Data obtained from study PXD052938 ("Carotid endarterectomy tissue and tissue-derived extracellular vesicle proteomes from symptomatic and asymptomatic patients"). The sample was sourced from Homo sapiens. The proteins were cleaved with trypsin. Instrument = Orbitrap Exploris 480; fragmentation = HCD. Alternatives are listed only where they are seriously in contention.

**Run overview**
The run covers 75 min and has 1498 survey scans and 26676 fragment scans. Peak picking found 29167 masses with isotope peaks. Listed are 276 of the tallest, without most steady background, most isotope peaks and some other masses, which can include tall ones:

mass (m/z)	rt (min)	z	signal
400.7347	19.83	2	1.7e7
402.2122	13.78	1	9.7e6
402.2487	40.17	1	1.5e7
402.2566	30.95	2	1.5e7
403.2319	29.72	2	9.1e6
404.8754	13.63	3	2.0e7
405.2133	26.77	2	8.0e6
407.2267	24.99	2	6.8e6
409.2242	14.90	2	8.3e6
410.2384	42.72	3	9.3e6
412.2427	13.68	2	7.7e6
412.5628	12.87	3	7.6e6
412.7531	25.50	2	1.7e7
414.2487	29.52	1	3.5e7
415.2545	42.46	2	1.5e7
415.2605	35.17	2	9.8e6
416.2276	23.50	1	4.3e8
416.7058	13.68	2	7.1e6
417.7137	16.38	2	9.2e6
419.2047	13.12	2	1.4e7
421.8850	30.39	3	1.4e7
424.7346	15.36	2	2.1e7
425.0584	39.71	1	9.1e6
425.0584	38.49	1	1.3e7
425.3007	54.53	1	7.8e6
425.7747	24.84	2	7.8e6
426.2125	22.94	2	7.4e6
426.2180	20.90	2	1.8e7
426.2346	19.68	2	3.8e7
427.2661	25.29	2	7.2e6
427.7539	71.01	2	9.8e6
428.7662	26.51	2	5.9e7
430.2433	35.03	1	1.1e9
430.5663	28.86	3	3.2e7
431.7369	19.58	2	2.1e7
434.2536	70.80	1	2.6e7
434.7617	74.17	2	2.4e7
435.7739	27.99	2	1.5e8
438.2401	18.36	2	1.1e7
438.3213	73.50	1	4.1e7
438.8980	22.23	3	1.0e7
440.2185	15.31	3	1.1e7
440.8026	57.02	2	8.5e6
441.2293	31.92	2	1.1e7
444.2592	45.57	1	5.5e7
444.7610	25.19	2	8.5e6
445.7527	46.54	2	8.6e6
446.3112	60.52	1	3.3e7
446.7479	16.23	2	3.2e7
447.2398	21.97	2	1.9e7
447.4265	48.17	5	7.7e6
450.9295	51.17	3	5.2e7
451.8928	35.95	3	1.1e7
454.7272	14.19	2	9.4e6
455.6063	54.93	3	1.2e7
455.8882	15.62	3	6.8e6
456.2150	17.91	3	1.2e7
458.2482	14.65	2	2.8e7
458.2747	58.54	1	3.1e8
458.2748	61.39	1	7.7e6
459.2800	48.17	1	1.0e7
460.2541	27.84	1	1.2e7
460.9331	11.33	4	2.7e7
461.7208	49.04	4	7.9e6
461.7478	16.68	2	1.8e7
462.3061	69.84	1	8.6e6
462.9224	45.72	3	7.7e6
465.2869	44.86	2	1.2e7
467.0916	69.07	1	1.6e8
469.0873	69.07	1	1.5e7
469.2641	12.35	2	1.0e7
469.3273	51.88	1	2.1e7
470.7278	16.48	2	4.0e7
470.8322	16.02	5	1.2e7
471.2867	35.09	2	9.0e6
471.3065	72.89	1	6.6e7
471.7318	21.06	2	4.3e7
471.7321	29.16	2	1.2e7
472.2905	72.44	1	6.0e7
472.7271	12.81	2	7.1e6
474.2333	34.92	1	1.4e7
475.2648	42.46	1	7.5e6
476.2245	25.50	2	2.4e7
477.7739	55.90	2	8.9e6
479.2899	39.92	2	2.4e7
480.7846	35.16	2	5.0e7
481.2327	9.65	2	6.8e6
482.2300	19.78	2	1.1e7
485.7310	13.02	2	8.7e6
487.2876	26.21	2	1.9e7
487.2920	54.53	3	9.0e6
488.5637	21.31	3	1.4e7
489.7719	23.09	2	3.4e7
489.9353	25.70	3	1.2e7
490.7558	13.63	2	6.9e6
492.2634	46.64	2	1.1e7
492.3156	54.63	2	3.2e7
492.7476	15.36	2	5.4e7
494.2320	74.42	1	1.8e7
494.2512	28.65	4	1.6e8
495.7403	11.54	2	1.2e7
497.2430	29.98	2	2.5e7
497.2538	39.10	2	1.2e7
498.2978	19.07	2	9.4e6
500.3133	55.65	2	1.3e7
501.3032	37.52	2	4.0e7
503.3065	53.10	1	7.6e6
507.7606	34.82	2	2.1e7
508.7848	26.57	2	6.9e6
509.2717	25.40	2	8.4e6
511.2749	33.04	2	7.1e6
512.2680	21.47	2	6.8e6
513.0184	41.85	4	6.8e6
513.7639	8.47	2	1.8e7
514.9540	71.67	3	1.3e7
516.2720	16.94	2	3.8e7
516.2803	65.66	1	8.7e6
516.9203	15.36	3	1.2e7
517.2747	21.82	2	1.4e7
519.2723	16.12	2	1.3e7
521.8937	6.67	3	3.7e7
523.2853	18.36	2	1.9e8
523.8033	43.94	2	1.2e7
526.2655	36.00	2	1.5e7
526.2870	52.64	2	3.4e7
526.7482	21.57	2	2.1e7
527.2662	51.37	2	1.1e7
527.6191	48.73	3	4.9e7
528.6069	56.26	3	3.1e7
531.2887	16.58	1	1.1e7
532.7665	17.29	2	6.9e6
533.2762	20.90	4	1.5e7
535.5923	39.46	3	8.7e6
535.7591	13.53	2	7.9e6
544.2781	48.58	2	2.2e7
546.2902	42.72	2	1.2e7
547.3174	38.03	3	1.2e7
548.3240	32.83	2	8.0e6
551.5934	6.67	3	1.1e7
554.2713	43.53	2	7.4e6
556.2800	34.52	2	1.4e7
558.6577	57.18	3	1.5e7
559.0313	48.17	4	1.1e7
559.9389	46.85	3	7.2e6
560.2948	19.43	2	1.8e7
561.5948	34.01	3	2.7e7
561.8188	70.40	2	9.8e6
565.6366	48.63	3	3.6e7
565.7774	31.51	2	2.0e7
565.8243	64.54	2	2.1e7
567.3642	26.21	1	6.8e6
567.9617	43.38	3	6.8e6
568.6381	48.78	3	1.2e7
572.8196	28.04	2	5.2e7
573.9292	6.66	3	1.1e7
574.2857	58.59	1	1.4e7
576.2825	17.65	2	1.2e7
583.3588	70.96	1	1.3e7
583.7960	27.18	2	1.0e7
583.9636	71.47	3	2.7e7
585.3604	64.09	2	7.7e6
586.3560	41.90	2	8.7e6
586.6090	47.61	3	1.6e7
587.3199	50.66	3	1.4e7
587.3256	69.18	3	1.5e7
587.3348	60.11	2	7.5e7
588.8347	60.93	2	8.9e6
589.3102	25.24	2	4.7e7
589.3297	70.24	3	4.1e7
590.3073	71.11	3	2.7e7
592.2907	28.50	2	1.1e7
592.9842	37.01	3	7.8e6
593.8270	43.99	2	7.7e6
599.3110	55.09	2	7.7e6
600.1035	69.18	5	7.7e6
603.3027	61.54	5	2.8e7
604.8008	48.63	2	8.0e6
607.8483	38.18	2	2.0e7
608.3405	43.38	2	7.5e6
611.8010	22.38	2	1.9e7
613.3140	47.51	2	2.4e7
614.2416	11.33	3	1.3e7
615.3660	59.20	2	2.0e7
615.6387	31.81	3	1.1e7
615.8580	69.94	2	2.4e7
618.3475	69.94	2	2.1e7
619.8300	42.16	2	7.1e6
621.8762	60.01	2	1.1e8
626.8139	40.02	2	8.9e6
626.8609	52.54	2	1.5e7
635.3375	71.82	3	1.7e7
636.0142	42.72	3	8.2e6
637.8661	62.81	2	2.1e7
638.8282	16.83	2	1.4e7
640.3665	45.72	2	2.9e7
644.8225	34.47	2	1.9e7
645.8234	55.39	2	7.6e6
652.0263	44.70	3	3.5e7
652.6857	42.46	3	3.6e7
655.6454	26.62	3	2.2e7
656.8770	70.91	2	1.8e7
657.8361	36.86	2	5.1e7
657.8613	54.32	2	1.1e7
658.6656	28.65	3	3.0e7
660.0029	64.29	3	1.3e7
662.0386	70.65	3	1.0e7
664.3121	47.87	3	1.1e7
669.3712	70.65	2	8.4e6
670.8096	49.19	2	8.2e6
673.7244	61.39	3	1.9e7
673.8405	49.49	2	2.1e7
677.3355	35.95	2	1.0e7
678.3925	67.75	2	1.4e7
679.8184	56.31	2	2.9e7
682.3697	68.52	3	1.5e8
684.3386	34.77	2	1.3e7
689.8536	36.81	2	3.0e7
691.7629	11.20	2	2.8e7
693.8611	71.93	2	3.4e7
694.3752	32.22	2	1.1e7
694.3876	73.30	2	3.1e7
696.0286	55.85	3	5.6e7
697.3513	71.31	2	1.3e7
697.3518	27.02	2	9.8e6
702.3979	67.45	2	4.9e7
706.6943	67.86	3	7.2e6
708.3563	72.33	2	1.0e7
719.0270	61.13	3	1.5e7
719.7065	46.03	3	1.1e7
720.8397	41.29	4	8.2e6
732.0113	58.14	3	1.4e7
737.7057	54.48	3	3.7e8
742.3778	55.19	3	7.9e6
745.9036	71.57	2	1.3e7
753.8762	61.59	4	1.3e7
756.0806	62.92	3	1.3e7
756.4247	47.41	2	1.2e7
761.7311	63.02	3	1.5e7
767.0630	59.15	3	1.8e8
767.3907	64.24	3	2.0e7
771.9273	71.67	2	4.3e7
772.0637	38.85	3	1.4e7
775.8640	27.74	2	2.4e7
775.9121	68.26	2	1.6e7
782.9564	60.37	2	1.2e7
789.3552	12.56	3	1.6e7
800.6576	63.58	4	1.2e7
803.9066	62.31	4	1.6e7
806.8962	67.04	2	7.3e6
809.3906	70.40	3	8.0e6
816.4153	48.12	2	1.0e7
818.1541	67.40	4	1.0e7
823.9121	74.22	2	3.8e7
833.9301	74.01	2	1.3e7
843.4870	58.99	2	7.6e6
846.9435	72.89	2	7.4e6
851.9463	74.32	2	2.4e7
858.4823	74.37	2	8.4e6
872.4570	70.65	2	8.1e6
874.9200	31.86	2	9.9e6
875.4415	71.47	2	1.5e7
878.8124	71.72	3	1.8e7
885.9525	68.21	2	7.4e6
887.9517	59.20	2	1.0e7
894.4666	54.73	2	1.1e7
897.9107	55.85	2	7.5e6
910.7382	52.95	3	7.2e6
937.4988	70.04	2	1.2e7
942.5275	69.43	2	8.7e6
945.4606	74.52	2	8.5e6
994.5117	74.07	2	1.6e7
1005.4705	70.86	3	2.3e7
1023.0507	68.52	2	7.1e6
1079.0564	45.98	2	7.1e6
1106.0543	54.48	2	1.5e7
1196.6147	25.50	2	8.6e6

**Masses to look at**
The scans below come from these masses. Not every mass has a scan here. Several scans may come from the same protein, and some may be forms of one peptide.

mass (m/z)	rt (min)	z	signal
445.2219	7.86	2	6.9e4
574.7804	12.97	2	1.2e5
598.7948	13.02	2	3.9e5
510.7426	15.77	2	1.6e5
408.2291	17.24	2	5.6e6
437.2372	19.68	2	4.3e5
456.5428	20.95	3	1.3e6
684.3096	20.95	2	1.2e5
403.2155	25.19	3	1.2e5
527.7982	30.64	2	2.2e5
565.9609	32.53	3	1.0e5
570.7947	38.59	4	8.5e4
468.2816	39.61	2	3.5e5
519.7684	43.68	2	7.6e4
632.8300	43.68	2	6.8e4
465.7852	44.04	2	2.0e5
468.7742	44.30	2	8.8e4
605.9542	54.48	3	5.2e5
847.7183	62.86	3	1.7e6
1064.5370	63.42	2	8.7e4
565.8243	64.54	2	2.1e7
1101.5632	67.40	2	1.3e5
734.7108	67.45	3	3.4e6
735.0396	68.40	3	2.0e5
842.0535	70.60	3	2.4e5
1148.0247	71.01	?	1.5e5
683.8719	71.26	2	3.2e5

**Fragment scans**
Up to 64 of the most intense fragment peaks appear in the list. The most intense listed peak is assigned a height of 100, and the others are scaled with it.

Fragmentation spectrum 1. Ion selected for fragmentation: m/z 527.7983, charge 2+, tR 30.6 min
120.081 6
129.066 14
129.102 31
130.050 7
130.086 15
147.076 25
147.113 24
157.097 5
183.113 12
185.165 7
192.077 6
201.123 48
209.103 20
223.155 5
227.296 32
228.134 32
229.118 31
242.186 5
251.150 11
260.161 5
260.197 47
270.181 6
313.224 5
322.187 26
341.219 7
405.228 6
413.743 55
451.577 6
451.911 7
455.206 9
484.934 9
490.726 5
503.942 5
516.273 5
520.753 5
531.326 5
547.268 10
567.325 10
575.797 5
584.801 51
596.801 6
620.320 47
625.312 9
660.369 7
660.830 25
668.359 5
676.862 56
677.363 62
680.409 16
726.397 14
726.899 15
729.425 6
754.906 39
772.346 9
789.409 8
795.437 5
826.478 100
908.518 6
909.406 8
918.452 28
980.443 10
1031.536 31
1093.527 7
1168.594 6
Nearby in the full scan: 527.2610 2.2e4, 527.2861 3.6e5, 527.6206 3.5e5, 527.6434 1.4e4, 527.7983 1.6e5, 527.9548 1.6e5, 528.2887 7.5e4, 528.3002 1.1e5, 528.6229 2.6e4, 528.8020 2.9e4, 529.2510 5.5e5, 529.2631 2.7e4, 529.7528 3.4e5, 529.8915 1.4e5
Interpreted peaks: 129.066: y1-H2O, 130.050: y1-NH3, 147.076: y1, 201.123: a2, 229.118: b2, 260.161: y2, 405.228: y7-NH3++, 413.743: y7++, 567.325: int PLRAE, 680.409: int PLRAEL, 729.425: y6, 795.437: b7, 826.478: y7, 908.518: b8
Putative peptide: VEPLRAELQ, strong, 90%
Source protein: Apolipoprotein A-I (APOA1, P02647)

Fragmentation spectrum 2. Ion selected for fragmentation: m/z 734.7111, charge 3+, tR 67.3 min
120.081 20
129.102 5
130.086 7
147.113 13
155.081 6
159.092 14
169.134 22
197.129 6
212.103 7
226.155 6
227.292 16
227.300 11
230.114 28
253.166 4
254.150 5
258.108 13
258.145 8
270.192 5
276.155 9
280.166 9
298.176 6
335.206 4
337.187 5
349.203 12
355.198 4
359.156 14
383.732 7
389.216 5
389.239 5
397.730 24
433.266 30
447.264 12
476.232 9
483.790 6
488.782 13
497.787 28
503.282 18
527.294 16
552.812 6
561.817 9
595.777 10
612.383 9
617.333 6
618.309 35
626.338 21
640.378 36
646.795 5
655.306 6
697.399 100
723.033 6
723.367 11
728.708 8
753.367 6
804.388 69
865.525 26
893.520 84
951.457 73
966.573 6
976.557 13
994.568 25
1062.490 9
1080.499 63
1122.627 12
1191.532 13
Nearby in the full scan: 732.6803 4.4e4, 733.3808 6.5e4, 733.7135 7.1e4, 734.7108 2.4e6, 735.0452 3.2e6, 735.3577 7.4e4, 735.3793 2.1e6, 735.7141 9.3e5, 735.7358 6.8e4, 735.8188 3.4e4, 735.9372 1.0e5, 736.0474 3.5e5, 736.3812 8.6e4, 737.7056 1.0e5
Interpreted peaks: 120.081: imm F, 129.102: y1-H2O, 130.086: y1-NH3, 147.113: y1, 155.081: int GP, 159.092: imm W, 169.134: int PV-CO, 197.129: int PV, 212.103: int TQ-H2O, 230.114: int TQ, 253.166: b2-NH3, 254.150: int GPV, 258.108: int EQ, 258.145: y2-H2O, 270.192: b2, 276.155: y2, 280.166: int PVT-H2O, 298.176: int PVT, 349.203: b6++, 355.198: int GPVT, 359.156: int TQE, 389.216: b7-NH3++, 389.239: y3, 397.730: b7++, 447.264: b8++, 476.232: y7++, 488.782: b9-H2O++, 497.787: b9++, 503.282: y4, 527.294: b4, 552.812: b10-H2O++, 561.817: b10++, 595.777: y9-H2O++, 612.383: a5, 617.333: b11-H2O++, 618.309: y5, 626.338: b11++, 640.378: b5, 646.795: y10-NH3++, 655.306: y10++, 697.399: b6, 728.708: precursor-H2O+++, 753.367: y12++, 804.388: y6, 865.525: a8, 893.520: b8, 951.457: y7, 966.573: a9, 976.557: b9-H2O, 994.568: b9, 1062.490: y8-H2O, 1080.499: y8, 1122.627: b10, 1191.532: y9-NH3
Putative peptide: LREQLGPVTQEFWDNLEK, very strong, 99%
Source protein: Apolipoprotein A-I (APOA1, P02647)

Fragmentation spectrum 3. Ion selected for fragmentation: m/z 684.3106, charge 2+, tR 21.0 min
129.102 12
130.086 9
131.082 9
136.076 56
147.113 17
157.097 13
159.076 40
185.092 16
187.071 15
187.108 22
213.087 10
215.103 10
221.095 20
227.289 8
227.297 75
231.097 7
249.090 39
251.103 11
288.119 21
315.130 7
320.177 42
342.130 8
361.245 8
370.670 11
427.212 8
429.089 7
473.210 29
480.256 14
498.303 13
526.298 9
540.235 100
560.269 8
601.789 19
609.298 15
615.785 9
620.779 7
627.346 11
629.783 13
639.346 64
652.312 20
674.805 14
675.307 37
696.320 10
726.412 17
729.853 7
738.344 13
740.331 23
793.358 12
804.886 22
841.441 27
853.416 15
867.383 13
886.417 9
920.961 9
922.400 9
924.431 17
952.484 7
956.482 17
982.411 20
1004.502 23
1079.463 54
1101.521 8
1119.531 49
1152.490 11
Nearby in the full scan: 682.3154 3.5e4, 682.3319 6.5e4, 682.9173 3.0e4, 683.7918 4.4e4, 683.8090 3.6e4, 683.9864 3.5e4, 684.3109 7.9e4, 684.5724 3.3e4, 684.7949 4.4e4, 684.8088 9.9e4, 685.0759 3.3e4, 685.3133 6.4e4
Interpreted peaks: 129.102: y1-H2O, 130.086: y1-NH3, 136.076: imm Y, 147.113: y1, 185.092: b2-CH4SO, 221.095: a2, 249.090: b2, 361.245: y3, 498.303: y4, 560.269: y9++, 601.789: y10-H2O++, 627.346: y5, 652.312: precursor-CH4SO++, 675.307: precursor-H2O++, 726.412: y6, 841.441: y7, 1004.502: y8, 1101.521: y9-H2O, 1119.531: y9
Putative peptide: M(+15.99)TN(+0.98)YDVEHTIK, very strong, 99%
Source protein: Annexin A6 (ANXA6, P08133)

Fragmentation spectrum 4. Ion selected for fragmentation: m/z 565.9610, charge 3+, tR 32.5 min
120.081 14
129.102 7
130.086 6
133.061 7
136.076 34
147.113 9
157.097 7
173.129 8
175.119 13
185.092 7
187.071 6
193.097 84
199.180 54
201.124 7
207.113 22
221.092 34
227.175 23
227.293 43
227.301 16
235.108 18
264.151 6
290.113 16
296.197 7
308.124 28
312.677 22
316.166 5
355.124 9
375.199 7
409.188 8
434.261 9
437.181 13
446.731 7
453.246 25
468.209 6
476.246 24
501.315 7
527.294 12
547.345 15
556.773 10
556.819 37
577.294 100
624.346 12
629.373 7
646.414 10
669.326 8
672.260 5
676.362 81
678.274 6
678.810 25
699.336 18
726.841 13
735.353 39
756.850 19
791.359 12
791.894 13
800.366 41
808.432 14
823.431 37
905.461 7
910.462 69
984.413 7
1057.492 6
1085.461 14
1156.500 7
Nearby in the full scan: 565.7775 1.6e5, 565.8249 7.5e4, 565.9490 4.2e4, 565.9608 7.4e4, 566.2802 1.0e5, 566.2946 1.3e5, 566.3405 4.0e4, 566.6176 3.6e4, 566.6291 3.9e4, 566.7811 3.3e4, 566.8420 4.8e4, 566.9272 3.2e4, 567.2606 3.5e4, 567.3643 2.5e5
Interpreted peaks: 133.061: y1, 199.180: a2, 227.175: b2, 678.810: y13++, 726.841: y14-NH3++, 735.353: y14++, 791.894: y15++, 984.413: y9, 1085.461: y10, 1156.500: y11
Putative peptide: ILISLATGHREEGGEN, strong, 90%
Source protein: Annexin A6 (ANXA6, P08133)

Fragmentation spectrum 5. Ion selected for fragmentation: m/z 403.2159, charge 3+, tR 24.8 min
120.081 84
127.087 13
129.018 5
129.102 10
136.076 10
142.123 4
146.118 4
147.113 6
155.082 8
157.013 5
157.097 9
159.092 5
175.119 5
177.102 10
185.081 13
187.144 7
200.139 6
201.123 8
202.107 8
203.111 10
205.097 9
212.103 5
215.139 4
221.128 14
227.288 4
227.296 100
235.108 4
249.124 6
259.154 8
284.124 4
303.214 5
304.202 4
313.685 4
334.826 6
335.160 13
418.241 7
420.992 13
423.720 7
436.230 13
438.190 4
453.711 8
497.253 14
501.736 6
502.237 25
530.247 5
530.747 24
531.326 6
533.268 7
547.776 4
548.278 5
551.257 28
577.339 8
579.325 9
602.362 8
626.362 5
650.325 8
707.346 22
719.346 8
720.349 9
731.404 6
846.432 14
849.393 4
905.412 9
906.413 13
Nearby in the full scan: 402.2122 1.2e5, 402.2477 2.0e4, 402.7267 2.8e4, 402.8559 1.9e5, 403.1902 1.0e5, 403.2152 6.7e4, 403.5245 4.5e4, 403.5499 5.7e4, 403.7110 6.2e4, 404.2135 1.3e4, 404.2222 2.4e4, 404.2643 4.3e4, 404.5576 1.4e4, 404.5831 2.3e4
Interpreted peaks: 120.081: imm F, 129.102: y1-H2O, 147.113: y1, 187.144: a2, 215.139: b2, 303.214: y2, 423.720: y7++, 497.253: y8++, 531.326: y4, 547.776: y9++, 548.278: y9++ iso1, 602.362: y5, 731.404: y6, 846.432: y7
Putative peptide: LTFDEAEVRK, very strong, 99%
Source protein: Vinculin (VCL, P18206)

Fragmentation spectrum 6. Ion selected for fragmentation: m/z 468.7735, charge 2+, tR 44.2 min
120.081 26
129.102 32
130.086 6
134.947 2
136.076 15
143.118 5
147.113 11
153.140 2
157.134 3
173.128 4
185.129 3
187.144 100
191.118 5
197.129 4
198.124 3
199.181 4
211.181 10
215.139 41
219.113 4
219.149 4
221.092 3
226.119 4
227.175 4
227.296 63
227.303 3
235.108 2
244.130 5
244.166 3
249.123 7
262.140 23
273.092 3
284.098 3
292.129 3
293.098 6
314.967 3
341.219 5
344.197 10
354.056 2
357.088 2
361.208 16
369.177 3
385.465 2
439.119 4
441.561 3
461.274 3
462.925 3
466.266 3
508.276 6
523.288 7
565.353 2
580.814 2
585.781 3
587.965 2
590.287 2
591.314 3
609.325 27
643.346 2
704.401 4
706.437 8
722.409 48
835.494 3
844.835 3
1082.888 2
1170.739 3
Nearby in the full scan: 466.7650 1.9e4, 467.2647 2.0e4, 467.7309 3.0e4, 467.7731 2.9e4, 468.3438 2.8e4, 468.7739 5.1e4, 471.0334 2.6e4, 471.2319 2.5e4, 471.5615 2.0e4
Interpreted peaks: 120.081: imm F, 129.102: y1-H2O, 130.086: y1-NH3, 147.113: y1, 187.144: a2, 197.129: b2-H2O, 199.181: int LI-CO, 215.139: b2, 227.175: int LI, 244.130: y2-H2O, 249.123: int TF, 262.140: y2, 361.208: y3, 461.274: int ITFV, 508.276: y4, 591.314: y5-H2O, 609.325: y5, 704.401: y6-H2O, 722.409: y6, 835.494: y7
Putative peptide: TLITFVN(+0.98)K, very strong, 99%
Source protein: Alpha-parvin (PARVA, Q9NVD7)

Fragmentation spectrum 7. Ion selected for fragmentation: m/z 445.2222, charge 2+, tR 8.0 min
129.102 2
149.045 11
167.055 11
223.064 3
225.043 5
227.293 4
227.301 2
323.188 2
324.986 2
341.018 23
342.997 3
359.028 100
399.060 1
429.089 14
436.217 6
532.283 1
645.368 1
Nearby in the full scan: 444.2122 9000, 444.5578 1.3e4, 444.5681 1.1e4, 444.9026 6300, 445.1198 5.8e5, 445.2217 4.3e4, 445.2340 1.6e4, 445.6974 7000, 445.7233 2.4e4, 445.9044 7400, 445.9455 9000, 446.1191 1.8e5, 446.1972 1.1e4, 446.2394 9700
Interpreted peaks: 129.102: y1-H2O, 323.188: y5++, 436.217: precursor-H2O++, 532.283: y4, 645.368: y5
Putative peptide: EDLDRNK, moderate, 65%
Source protein: Protein S100-A6 (S100A6, P06703) (or a close relative), if the peptide is right

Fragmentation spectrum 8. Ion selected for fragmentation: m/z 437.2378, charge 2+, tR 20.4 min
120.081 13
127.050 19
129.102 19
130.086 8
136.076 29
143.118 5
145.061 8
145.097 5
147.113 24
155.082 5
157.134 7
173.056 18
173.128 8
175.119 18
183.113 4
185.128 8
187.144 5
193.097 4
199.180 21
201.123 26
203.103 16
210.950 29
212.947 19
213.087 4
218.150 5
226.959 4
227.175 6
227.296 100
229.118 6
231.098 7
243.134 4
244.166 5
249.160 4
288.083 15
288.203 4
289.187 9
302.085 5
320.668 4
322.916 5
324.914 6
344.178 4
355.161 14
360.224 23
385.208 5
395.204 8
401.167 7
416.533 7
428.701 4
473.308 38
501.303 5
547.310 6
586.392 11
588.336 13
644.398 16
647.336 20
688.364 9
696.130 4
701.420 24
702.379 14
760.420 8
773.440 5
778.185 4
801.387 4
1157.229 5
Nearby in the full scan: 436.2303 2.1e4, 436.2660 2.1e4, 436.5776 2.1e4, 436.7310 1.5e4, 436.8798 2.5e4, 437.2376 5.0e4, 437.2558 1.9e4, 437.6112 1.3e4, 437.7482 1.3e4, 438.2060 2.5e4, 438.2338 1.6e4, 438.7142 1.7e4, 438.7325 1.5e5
Interpreted peaks: 129.102: y1-H2O, 130.086: y1-NH3, 145.061: a2, 147.113: y1, 173.056: b2, 201.123: y2-NH3, 218.150: y2, 288.083: b3, 289.187: y3, 360.224: y4, 401.167: b4, 473.308: y5, 586.392: y6, 701.420: y7
Putative peptide: GN(+0.98)DIIAAAK, strong, 95%
Source protein: Vinculin (VCL, P18206)

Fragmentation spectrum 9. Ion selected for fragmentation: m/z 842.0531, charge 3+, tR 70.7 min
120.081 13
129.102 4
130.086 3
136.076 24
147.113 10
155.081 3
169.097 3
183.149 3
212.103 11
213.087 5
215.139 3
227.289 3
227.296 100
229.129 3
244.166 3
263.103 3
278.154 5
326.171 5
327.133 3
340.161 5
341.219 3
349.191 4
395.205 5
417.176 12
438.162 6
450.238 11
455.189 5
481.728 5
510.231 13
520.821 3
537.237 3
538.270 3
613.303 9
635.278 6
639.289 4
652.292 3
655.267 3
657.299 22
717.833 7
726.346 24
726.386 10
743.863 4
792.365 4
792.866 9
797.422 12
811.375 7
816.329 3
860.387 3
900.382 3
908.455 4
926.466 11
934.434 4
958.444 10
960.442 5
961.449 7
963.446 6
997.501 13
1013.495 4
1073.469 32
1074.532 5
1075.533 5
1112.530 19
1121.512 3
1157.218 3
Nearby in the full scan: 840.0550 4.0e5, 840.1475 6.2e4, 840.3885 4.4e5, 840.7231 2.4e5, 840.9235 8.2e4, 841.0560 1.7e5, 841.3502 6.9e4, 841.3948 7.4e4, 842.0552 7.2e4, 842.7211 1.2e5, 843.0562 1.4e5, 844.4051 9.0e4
Interpreted peaks: 120.081: imm F, 129.102: y1-H2O, 130.086: y1-NH3, 136.076: imm Y, 147.113: y1, 155.081: int PG, 212.103: int PN, 213.087: int DP, 263.103: int DF, 278.154: y2, 327.133: int DPN, 340.161: int PNQ, 349.191: y3, 395.205: b4, 417.176: int DFPG, 450.238: y4, 455.189: int DPNQ, 510.231: b5, 537.237: b10++, 613.303: y5, 639.289: b6-H2O, 655.267: int PNQDAE, 657.299: b6, 717.833: y13-NH3++, 726.346: y13++, 726.386: y6, 797.422: y7, 811.375: b8, 908.455: y8-H2O, 926.466: y8, 934.434: y17++, 958.444: b9, 997.501: y9, 1073.469: b10, 1112.530: y10
Putative peptide: GSIHDFPGFDPNQDAEALYTAMK, very strong, 99%
Source protein: Annexin A6 (ANXA6, P08133)

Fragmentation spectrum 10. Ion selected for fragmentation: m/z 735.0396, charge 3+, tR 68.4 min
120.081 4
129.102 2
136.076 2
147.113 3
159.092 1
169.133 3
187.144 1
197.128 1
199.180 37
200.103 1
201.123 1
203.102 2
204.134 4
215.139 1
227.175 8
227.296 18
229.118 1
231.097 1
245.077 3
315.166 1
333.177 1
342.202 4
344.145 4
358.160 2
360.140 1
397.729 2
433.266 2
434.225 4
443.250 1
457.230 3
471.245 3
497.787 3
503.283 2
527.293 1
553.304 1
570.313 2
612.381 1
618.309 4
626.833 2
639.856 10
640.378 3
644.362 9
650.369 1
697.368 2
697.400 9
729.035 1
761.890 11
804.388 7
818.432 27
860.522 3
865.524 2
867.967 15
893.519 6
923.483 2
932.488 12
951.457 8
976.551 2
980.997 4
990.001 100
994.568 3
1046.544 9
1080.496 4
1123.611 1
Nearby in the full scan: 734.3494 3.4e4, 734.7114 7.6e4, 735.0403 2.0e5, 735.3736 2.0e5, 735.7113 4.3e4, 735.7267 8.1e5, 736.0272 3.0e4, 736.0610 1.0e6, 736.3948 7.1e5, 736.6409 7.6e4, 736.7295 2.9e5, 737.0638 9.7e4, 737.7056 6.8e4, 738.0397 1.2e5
Against scan 2, this peptide measures about 0.99 Da heavier. Shared peaks include scan 2's b9, b9++, y1, y4, y5, y6, y7 and y8. Moved by the same mass, divided by the ion's charge: scan 2's b10 to 1123.611, b11++ to 626.833.
Interpreted peaks: 120.081: imm F, 129.102: y1-H2O, 147.113: y1, 159.092: imm W, 397.729: b7++, 497.787: b9++, 503.283: y4, 527.293: b4, 553.304: b10-H2O++, 612.381: a5, 618.309: y5, 626.833: b11++, 640.378: b5, 697.400: b6, 729.035: precursor-H2O+++, 804.388: y6, 865.524: a8, 893.519: b8, 951.457: y7, 976.551: b9-H2O, 994.568: b9, 1080.496: y8, 1123.611: b10
Putative peptide: LREQLGPVTQ(+0.98)EFWDNLEK, very strong, 99%
Source protein: Apolipoprotein A-I (APOA1, P02647)

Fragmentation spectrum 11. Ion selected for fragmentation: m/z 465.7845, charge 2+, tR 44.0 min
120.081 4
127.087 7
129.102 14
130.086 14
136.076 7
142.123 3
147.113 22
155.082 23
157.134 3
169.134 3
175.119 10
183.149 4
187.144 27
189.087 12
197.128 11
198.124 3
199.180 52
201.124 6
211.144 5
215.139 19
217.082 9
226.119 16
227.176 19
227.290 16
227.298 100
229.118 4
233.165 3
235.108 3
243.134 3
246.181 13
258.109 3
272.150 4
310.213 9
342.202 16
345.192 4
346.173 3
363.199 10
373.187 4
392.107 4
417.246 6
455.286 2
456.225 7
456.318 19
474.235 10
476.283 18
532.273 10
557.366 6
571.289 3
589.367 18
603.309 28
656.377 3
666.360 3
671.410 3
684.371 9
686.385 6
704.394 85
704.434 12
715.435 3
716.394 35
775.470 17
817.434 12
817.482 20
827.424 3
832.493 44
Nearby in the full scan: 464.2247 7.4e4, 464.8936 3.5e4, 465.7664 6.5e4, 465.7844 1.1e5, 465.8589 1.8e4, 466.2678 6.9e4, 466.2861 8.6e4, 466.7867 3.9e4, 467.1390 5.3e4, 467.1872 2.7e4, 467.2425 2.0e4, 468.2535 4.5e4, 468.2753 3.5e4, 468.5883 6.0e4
Interpreted peaks: 175.119: y1, 199.180: a2, 227.176: b2, 342.202: b3, 345.192: y3-H2O, 346.173: y3-NH3, 363.199: y3, 455.286: b4, 476.283: y4, 589.367: y5, 686.385: y6-H2O, 704.394: y6, 817.482: y7
Putative peptide: ILDIITSR, very strong, 99%
Source protein: Annexin A6 (ANXA6, P08133)

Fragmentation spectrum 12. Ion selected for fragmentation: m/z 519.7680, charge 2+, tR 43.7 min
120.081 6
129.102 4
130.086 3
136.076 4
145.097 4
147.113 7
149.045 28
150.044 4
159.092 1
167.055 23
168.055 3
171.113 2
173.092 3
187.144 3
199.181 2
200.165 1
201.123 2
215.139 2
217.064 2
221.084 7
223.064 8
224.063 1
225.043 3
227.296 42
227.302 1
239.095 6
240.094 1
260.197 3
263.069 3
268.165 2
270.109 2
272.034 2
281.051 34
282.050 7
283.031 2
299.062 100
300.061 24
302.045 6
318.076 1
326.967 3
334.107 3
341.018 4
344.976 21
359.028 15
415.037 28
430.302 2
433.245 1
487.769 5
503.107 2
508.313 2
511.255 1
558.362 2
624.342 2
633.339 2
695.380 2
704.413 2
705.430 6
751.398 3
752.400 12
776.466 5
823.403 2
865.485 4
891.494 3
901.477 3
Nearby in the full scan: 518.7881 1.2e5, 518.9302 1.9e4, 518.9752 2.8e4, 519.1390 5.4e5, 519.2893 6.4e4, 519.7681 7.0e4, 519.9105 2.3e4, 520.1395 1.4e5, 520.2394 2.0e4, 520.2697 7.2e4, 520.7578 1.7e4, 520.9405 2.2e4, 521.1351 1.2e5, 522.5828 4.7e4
Interpreted peaks: 120.081: imm F, 129.102: y1-H2O, 130.086: y1-NH3, 147.113: y1, 260.197: y2, 263.069: b2, 270.109: b3-CH4SO, 334.107: b3, 430.302: y4, 487.769: precursor-CH4SO++, 511.255: precursor-NH3++, 558.362: y5, 705.430: y6, 776.466: y7, 891.494: y8
Putative peptide: M(+15.99)DAFQGILK, strong, 90%
Source protein: Calcium homeostasis modulator protein 5 (CALHM5, Q8N5C1)

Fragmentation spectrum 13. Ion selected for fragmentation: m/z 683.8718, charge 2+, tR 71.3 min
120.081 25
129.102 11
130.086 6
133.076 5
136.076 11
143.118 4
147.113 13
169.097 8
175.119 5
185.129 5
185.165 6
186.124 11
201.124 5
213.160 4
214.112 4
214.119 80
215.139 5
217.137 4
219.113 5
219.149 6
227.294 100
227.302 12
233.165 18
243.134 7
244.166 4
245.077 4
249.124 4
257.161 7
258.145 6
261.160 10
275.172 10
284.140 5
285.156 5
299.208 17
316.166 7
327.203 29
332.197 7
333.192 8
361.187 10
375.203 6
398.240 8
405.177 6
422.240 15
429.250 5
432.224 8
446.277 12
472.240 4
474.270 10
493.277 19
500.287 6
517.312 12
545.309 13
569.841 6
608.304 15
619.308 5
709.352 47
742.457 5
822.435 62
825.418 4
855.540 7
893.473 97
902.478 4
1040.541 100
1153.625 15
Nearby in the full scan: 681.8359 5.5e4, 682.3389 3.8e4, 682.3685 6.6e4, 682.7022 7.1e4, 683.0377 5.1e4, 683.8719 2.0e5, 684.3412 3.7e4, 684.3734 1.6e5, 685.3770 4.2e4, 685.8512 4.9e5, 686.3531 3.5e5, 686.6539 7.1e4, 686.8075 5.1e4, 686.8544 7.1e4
Interpreted peaks: 120.081: imm F, 129.102: y1-H2O, 130.086: y1-NH3, 147.113: y1, 185.129: int AI, 185.165: int VL-CO, 186.124: a3, 213.160: int VL, 214.119: b3, 215.139: int IT, 219.113: int FA, 233.165: int LF-CO, 257.161: y2-H2O, 258.145: y2-NH3, 261.160: int LF, 275.172: y2, 299.208: a4, 327.203: b4, 332.197: int LFA, 422.240: y3, 446.277: a5, 474.270: b5, 493.277: y4, 517.312: a6, 545.309: b6, 608.304: y5, 709.352: y6, 822.435: y7, 893.473: y8, 1040.541: y9, 1153.625: y10
Putative peptide: GGVLFAITDAFQK, very strong, 99%
Source protein: Collagen alpha-1(XV) chain (COL15A1, P39059)

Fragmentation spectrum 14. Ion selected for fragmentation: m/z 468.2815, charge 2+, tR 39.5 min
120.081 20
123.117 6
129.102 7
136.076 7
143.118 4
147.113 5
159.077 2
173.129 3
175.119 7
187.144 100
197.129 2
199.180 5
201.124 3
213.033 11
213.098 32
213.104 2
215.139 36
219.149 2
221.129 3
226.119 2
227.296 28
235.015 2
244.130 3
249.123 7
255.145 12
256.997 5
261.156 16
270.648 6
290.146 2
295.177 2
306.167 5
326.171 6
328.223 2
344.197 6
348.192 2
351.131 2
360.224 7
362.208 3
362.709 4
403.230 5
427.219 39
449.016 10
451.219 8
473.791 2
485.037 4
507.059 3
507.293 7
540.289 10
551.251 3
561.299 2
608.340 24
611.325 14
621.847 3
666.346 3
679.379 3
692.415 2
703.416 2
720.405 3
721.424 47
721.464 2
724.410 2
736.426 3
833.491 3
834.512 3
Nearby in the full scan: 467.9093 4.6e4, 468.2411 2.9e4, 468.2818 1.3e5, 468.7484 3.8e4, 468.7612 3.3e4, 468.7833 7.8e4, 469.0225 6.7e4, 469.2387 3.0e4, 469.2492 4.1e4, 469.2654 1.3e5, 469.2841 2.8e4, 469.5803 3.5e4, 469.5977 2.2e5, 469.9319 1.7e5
Compared with scan 6, the neutral mass is about 0.98 Da lighter. The peaks in common include that scan's b2 and y1. Moved by the same mass: scan 6's y2 to 261.156, y3 to 360.224, y4 to 507.293, y5 to 608.340, y6 to 721.424.
Interpreted peaks: 120.081: imm F, 129.102: y1-H2O, 147.113: y1, 187.144: a2, 197.129: b2-H2O, 215.139: b2, 221.129: int TF-CO, 244.130: y2-NH3, 249.123: int TF, 261.156: y2, 328.223: b3, 344.197: int ITF-H2O, 348.192: int TFV, 360.224: y3, 362.208: int ITF, 507.293: y4, 608.340: y5, 703.416: y6-H2O, 721.424: y6, 834.512: y7
Putative peptide: TLITFVNK, very strong, 99%
Source protein: Alpha-parvin (PARVA, Q9NVD7)

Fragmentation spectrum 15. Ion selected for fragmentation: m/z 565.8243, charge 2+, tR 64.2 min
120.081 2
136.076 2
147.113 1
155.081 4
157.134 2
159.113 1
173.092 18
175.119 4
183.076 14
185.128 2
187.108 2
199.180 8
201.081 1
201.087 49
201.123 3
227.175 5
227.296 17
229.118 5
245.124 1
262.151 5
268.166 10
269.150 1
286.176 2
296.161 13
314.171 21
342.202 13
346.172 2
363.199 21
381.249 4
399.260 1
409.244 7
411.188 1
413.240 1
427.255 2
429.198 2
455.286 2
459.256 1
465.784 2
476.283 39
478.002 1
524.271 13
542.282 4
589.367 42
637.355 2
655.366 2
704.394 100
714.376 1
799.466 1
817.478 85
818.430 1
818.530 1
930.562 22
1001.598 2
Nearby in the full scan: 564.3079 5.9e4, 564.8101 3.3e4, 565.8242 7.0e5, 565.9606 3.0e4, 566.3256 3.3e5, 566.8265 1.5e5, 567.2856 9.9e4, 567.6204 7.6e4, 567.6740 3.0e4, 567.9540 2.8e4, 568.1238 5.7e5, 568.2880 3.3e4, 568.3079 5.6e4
Against scan 11, the neutral mass is about 200.08 Da heavier. Shared peaks include that scan's y1, y3, y4, y5, y6 and y7. Moved by the same mass: scan 11's b2 to 427.255 (b4 here), b3 to 542.282 (b5 here), b4 to 655.366 (b6 here).
Interpreted peaks: 157.134: int AI-CO, 173.092: a2, 175.119: y1, 183.076: b2-H2O, 185.128: int AI, 199.180: int IL-CO, 201.087: b2, 201.123: int LD-CO, 227.175: int IL, 229.118: int LD, 245.124: y2-NH3, 262.151: y2, 286.176: a3, 296.161: b3-H2O, 314.171: b3, 342.202: int ILD, 346.172: y3-NH3, 363.199: y3, 399.260: a4, 409.244: y7++, 413.240: int AILD, 427.255: b4, 455.286: int ILDI, 459.256: y4-NH3, 465.784: y8++, 476.283: y4, 524.271: b5-H2O, 542.282: b5, 589.367: y5, 637.355: b6-H2O, 655.366: b6, 704.394: y6, 799.466: y7-H2O, 817.478: y7, 930.562: y8, 1001.598: y9
Putative peptide: EAILDIITSR, very strong, 99%
Source protein: Annexin A6 (ANXA6, P08133)

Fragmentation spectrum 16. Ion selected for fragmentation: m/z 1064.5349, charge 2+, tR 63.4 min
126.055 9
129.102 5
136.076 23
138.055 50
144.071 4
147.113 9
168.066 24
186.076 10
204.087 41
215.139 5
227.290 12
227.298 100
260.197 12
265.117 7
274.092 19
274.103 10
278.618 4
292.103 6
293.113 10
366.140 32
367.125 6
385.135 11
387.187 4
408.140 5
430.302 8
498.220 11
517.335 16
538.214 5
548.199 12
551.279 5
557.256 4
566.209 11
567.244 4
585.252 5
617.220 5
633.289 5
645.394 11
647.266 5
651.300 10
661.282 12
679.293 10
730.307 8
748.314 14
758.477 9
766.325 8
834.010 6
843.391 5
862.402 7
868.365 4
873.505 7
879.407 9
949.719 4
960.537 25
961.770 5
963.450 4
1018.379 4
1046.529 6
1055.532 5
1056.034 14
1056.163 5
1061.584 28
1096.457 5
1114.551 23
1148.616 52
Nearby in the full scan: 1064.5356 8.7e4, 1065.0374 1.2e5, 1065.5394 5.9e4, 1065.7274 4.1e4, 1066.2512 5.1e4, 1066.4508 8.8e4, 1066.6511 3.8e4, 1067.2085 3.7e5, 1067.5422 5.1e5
Interpreted peaks: 129.102: y1-H2O, 136.076: imm Y, 147.113: y1, 260.197: y2, 265.117: a2, 274.103: int DGT, 293.113: b2, 387.187: int DGTL, 408.140: b3, 430.302: y4, 517.335: y5, 538.214: a5, 548.199: b5-H2O, 566.209: b5, 645.394: y6, 651.300: a6, 661.282: b6-H2O, 679.293: b6, 748.314: b7-H2O, 758.477: y7, 766.325: b7, 873.505: y8, 879.407: b8, 960.537: y9, 1055.532: precursor-H2O++, 1061.584: y10, 1148.616: y11
Putative peptide: YEDGTLSLTSTSDLQSGIIK, very strong, 99%
Source protein: Apolipoprotein B-100 (APOB, P04114)

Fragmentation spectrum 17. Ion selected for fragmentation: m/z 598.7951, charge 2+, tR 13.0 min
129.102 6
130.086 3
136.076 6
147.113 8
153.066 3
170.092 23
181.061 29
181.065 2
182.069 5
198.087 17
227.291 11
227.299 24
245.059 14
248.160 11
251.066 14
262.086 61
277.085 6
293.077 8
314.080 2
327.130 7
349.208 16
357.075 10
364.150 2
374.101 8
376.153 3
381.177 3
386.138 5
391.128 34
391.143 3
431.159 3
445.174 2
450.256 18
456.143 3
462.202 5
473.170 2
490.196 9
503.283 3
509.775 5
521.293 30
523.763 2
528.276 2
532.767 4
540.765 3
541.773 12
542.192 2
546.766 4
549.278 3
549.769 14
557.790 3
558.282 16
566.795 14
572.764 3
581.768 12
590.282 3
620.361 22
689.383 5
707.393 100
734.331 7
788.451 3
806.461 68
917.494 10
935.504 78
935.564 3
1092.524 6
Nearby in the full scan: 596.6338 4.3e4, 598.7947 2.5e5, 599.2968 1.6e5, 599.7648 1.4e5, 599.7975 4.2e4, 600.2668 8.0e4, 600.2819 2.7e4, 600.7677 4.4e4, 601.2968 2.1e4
Interpreted peaks: 129.102: y1-H2O, 130.086: y1-NH3, 147.113: y1, 198.087: b2-CH4SO, 245.059: b2-NH3, 248.160: y2, 262.086: b2, 277.085: int M(+15.99)E, 327.130: b3-CH4SO, 349.208: y3, 374.101: b3-NH3, 376.153: int M(+15.99)EV, 391.128: b3, 450.256: y4, 462.202: a4, 473.170: b4-NH3, 490.196: b4, 503.283: y5-H2O, 509.775: y10-CH4SO++, 521.293: y5, 532.767: y10-H2O++, 541.773: y10++, 566.795: precursor-CH4SO++, 590.282: precursor-NH3++, 620.361: y6, 689.383: y7-H2O, 707.393: y7, 788.451: y8-H2O, 806.461: y8, 917.494: y9-H2O, 935.504: y9
Putative peptide: NM(+15.99)EVSVATTTK, very strong, 99%
Source protein: Apolipoprotein B-100 (APOB, P04114)

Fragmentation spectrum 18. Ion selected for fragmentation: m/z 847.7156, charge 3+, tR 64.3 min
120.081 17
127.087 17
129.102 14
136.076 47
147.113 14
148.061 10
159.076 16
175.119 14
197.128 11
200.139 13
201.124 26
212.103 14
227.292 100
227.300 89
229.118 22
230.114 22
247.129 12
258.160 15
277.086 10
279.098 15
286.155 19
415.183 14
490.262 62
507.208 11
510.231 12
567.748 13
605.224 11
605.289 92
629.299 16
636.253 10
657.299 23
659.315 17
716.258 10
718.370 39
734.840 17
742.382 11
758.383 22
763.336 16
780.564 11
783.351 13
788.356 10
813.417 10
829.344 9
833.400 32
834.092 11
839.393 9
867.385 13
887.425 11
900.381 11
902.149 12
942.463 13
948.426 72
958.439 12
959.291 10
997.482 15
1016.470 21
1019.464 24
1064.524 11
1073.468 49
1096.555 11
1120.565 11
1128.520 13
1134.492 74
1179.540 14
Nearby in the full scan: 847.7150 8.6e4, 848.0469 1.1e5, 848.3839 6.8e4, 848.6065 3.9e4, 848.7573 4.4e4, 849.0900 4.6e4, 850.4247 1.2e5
Relative to scan 9, this peptide measures about 16.99 Da heavier. Recurring here: scan 9's b5, b6, b9, b10 and y1. Moved by the same mass, divided by the ion's charge: that scan's y13++ to 734.840.
Interpreted peaks: 120.081: imm F, 129.102: y1-H2O, 136.076: imm Y, 147.113: y1, 510.231: b5, 629.299: y5, 657.299: b6, 734.840: y13++, 742.382: y6, 783.351: y14-H2O++, 813.417: y7, 900.381: b17++, 942.463: y8, 958.439: b9, 1064.524: y10-CH4SO, 1073.468: b10, 1128.520: y10
Putative peptide: GSIHDFPGFDPN(+0.98)QDAEALYTAM(+15.99)K, weak, 60% / GSIHDFPGFDPNQ(+0.98)DAEALYTAM(+15.99)K, very weak, 25%
Source protein: Annexin A6 (ANXA6, P08133)

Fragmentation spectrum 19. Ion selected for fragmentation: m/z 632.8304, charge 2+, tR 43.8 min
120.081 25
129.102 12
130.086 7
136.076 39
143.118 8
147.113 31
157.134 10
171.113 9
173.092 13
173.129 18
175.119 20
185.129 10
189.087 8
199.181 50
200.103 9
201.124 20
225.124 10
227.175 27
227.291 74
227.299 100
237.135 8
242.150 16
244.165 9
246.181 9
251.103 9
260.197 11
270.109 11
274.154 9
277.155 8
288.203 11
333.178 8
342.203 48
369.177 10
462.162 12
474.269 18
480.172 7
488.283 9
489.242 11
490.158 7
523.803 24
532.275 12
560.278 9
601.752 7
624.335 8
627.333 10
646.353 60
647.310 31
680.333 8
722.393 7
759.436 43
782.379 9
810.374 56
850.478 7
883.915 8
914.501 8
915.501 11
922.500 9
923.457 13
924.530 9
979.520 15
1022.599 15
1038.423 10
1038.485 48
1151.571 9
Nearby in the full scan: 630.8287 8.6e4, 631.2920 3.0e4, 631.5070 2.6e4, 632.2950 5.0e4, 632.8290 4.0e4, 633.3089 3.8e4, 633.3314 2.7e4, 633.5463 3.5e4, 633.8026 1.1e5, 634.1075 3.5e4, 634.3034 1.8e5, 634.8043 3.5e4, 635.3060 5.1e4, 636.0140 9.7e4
Interpreted peaks: 136.076: imm Y, 175.119: y1, 199.181: a2, 227.175: b2, 342.203: b3, 489.242: y4, 560.278: y5, 647.310: y6, 810.374: y7, 923.457: y8, 1038.485: y9, 1151.571: y10
Putative peptide: LLDLYSAGEQR, very strong, 99%
Source protein: Matrix remodeling-associated protein 8 (MXRA8, Q9BRK3)

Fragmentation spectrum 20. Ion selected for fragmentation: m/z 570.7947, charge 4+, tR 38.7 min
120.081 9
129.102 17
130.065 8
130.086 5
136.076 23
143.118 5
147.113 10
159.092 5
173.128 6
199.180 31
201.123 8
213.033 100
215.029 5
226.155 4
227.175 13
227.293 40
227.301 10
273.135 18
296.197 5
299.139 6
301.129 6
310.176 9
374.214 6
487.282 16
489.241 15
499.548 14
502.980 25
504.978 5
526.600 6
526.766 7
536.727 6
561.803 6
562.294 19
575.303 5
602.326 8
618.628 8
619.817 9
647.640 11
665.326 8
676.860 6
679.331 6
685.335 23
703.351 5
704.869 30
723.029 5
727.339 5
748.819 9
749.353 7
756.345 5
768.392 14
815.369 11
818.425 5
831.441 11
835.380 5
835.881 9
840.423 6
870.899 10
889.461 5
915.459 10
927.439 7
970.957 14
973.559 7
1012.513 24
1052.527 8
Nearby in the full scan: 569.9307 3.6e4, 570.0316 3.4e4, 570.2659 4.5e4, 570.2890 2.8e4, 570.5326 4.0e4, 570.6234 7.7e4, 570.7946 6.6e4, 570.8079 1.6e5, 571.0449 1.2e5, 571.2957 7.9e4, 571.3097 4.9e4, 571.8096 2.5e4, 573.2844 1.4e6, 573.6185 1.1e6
Interpreted peaks: 199.180: a2, 227.175: b2, 374.214: y3, 489.241: y4, 536.727: y10-NH3++, 602.326: y5, 618.628: y17+++, 647.640: y18+++, 685.335: y19+++, 723.029: y20+++, 756.345: y13++, 835.380: y15++, 835.881: y15++ iso1, 870.899: y16++, 927.439: y17++, 970.957: y18++
Putative peptide: ILISLATGHREEGGEN(+0.98)LDQAR, strong, 85%
Source protein: Annexin A6 (ANXA6, P08133)

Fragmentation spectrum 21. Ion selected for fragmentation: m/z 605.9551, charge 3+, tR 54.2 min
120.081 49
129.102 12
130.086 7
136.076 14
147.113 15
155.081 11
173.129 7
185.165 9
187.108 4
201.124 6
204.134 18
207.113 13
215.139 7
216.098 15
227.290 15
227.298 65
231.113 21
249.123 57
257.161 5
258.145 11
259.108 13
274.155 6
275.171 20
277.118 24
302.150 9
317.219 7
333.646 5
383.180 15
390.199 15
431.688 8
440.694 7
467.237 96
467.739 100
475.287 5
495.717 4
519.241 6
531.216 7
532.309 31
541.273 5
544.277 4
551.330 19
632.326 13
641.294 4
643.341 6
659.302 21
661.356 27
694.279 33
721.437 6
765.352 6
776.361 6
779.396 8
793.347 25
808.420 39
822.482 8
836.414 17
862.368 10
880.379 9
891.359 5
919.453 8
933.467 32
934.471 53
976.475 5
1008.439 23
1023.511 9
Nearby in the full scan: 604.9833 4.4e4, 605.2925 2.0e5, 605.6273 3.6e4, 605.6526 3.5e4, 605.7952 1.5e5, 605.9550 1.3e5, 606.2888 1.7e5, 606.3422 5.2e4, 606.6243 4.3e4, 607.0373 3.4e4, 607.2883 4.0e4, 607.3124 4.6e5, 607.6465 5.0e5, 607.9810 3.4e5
Interpreted peaks: 120.081: imm F, 129.102: y1-H2O, 130.086: y1-NH3, 136.076: imm Y, 147.113: y1, 187.108: y2-NH3, 204.134: y2, 216.098: int GSA, 258.145: y6-NH3++, 317.219: y3, 431.688: b8-H2O++, 440.694: b8++, 475.287: y5, 495.717: b9-H2O++, 531.216: b5, 532.309: y6, 643.341: y7-H2O, 661.356: y7, 694.279: b6, 765.352: a7, 793.347: b7, 808.420: y8, 862.368: b8-H2O, 880.379: b8, 919.453: y9-NH3, 1008.439: b9, 1023.511: y10
Putative peptide: DSGRDYVSQFEGSALGK, very strong, 99%
Source protein: Apolipoprotein A-I (APOA1, P02647)

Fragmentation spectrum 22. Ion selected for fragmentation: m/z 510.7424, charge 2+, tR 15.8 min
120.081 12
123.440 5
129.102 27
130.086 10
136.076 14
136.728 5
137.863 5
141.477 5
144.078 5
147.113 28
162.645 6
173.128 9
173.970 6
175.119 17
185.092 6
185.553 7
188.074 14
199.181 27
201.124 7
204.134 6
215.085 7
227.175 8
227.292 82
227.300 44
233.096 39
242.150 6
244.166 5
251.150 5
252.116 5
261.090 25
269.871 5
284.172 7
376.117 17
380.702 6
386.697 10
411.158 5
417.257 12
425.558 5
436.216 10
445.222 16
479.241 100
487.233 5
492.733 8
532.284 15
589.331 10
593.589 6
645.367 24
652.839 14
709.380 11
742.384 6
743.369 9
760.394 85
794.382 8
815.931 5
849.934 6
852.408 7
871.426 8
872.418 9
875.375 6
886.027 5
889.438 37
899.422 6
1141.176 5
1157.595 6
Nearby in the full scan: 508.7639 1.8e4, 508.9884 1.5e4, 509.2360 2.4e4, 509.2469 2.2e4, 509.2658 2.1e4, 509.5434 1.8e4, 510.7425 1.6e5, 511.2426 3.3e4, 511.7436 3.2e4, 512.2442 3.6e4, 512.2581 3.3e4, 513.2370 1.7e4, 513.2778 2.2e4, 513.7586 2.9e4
Interpreted peaks: 129.102: y1-H2O, 130.086: y1-NH3, 147.113: y1, 233.096: a2, 261.090: b2, 376.117: b3, 380.702: y6++, 417.257: y3, 436.216: y7-H2O++, 445.222: y7++, 532.284: y4, 645.367: y5, 742.384: y6-H2O, 743.369: y6-NH3, 760.394: y6, 871.426: y7-H2O, 872.418: y7-NH3, 889.438: y7
Putative peptide: MEDLDRNK, very strong, 99%
Source protein: Protein S100-A6 (S100A6, P06703)

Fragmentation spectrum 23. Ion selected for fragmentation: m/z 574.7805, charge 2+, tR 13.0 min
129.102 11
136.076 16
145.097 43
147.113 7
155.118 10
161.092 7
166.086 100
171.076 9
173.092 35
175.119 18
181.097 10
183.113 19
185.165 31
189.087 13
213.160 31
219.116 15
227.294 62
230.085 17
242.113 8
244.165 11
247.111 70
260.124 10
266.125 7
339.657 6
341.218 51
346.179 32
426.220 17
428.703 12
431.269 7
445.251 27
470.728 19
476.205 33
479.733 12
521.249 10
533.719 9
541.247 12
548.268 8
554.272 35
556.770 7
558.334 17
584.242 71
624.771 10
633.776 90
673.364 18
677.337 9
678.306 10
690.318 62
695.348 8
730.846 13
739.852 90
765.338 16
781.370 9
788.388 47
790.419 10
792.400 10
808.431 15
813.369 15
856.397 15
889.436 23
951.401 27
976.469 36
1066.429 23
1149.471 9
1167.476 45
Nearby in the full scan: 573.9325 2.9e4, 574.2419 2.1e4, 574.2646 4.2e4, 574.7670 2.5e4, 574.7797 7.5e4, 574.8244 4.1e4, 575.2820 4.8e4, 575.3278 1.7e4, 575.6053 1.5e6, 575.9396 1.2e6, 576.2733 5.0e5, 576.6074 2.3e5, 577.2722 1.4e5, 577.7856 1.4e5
Interpreted peaks: 129.102: y1-H2O, 145.097: a2, 147.113: y1, 173.092: b2, 242.113: b3-H2O, 260.124: b3, 479.733: y9-H2O++, 788.388: y7, 889.436: y8, 976.469: y9
Putative peptide: TASTNNEGNLK, strong, 90%
Source protein: Apolipoprotein B-100 (APOB, P04114)

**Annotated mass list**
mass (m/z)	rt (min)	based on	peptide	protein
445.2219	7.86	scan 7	EDLDRNK (uncertain)	S100A6 (or a close relative), if the peptide is right
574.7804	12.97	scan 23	TASTNNEGNLK	APOB
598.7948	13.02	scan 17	NM(+15.99)EVSVATTTK	APOB
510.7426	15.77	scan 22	MEDLDRNK	S100A6
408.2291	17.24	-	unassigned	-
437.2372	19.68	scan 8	GN(+0.98)DIIAAAK	VCL
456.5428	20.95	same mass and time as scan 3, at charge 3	M(+15.99)TN(+0.98)YDVEHTIK	ANXA6
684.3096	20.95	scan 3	M(+15.99)TN(+0.98)YDVEHTIK	ANXA6
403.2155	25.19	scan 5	LTFDEAEVRK	VCL
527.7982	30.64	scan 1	VEPLRAELQ	APOA1
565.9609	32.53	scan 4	ILISLATGHREEGGEN	ANXA6
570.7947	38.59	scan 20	ILISLATGHREEGGEN(+0.98)LDQAR	ANXA6
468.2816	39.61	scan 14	TLITFVNK	PARVA
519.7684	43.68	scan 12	M(+15.99)DAFQGILK	CALHM5
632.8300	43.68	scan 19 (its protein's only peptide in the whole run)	LLDLYSAGEQR	MXRA8 (rests on one peptide)
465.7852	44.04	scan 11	ILDIITSR	ANXA6
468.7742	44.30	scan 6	TLITFVN(+0.98)K	PARVA
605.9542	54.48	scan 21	DSGRDYVSQFEGSALGK	APOA1
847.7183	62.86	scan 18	GSIHDFPGFDPN(+0.98)QDAEALYTAM(+15.99)K (site uncertain)	ANXA6
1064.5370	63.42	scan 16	YEDGTLSLTSTSDLQSGIIK	APOB
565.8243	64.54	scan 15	EAILDIITSR	ANXA6
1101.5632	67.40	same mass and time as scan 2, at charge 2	LREQLGPVTQEFWDNLEK	APOA1
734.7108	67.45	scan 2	LREQLGPVTQEFWDNLEK	APOA1
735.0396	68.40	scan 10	LREQLGPVTQ(+0.98)EFWDNLEK	APOA1
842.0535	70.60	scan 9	GSIHDFPGFDPNQDAEALYTAMK	ANXA6
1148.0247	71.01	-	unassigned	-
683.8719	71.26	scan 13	GGVLFAITDAFQK	COL15A1

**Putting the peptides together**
- Scans 1, 2, 10 and 21: 3 peptides of Apolipoprotein A-I (APOA1, P02647). These scans cover residues 48-64, 84-101 and 143-151 of its 267 residues.
- Scans 3, 4, 9, 11, 15, 18 and 20: 6 peptides of Annexin A6 (ANXA6, P08133). These scans cover residues 12-34, 41-50, 500-520 and 569-579 of its 673 residues.
- Scans 5 and 8: 2 peptides of Vinculin (VCL, P18206). These scans cover residues 124-133 and 984-992 of its 1134 residues.
- Scans 16, 17 and 23: 3 peptides of Apolipoprotein B-100 (APOB, P04114). These scans cover residues 1537-1556, 3047-3057 and 3420-3430 of its 4563 residues.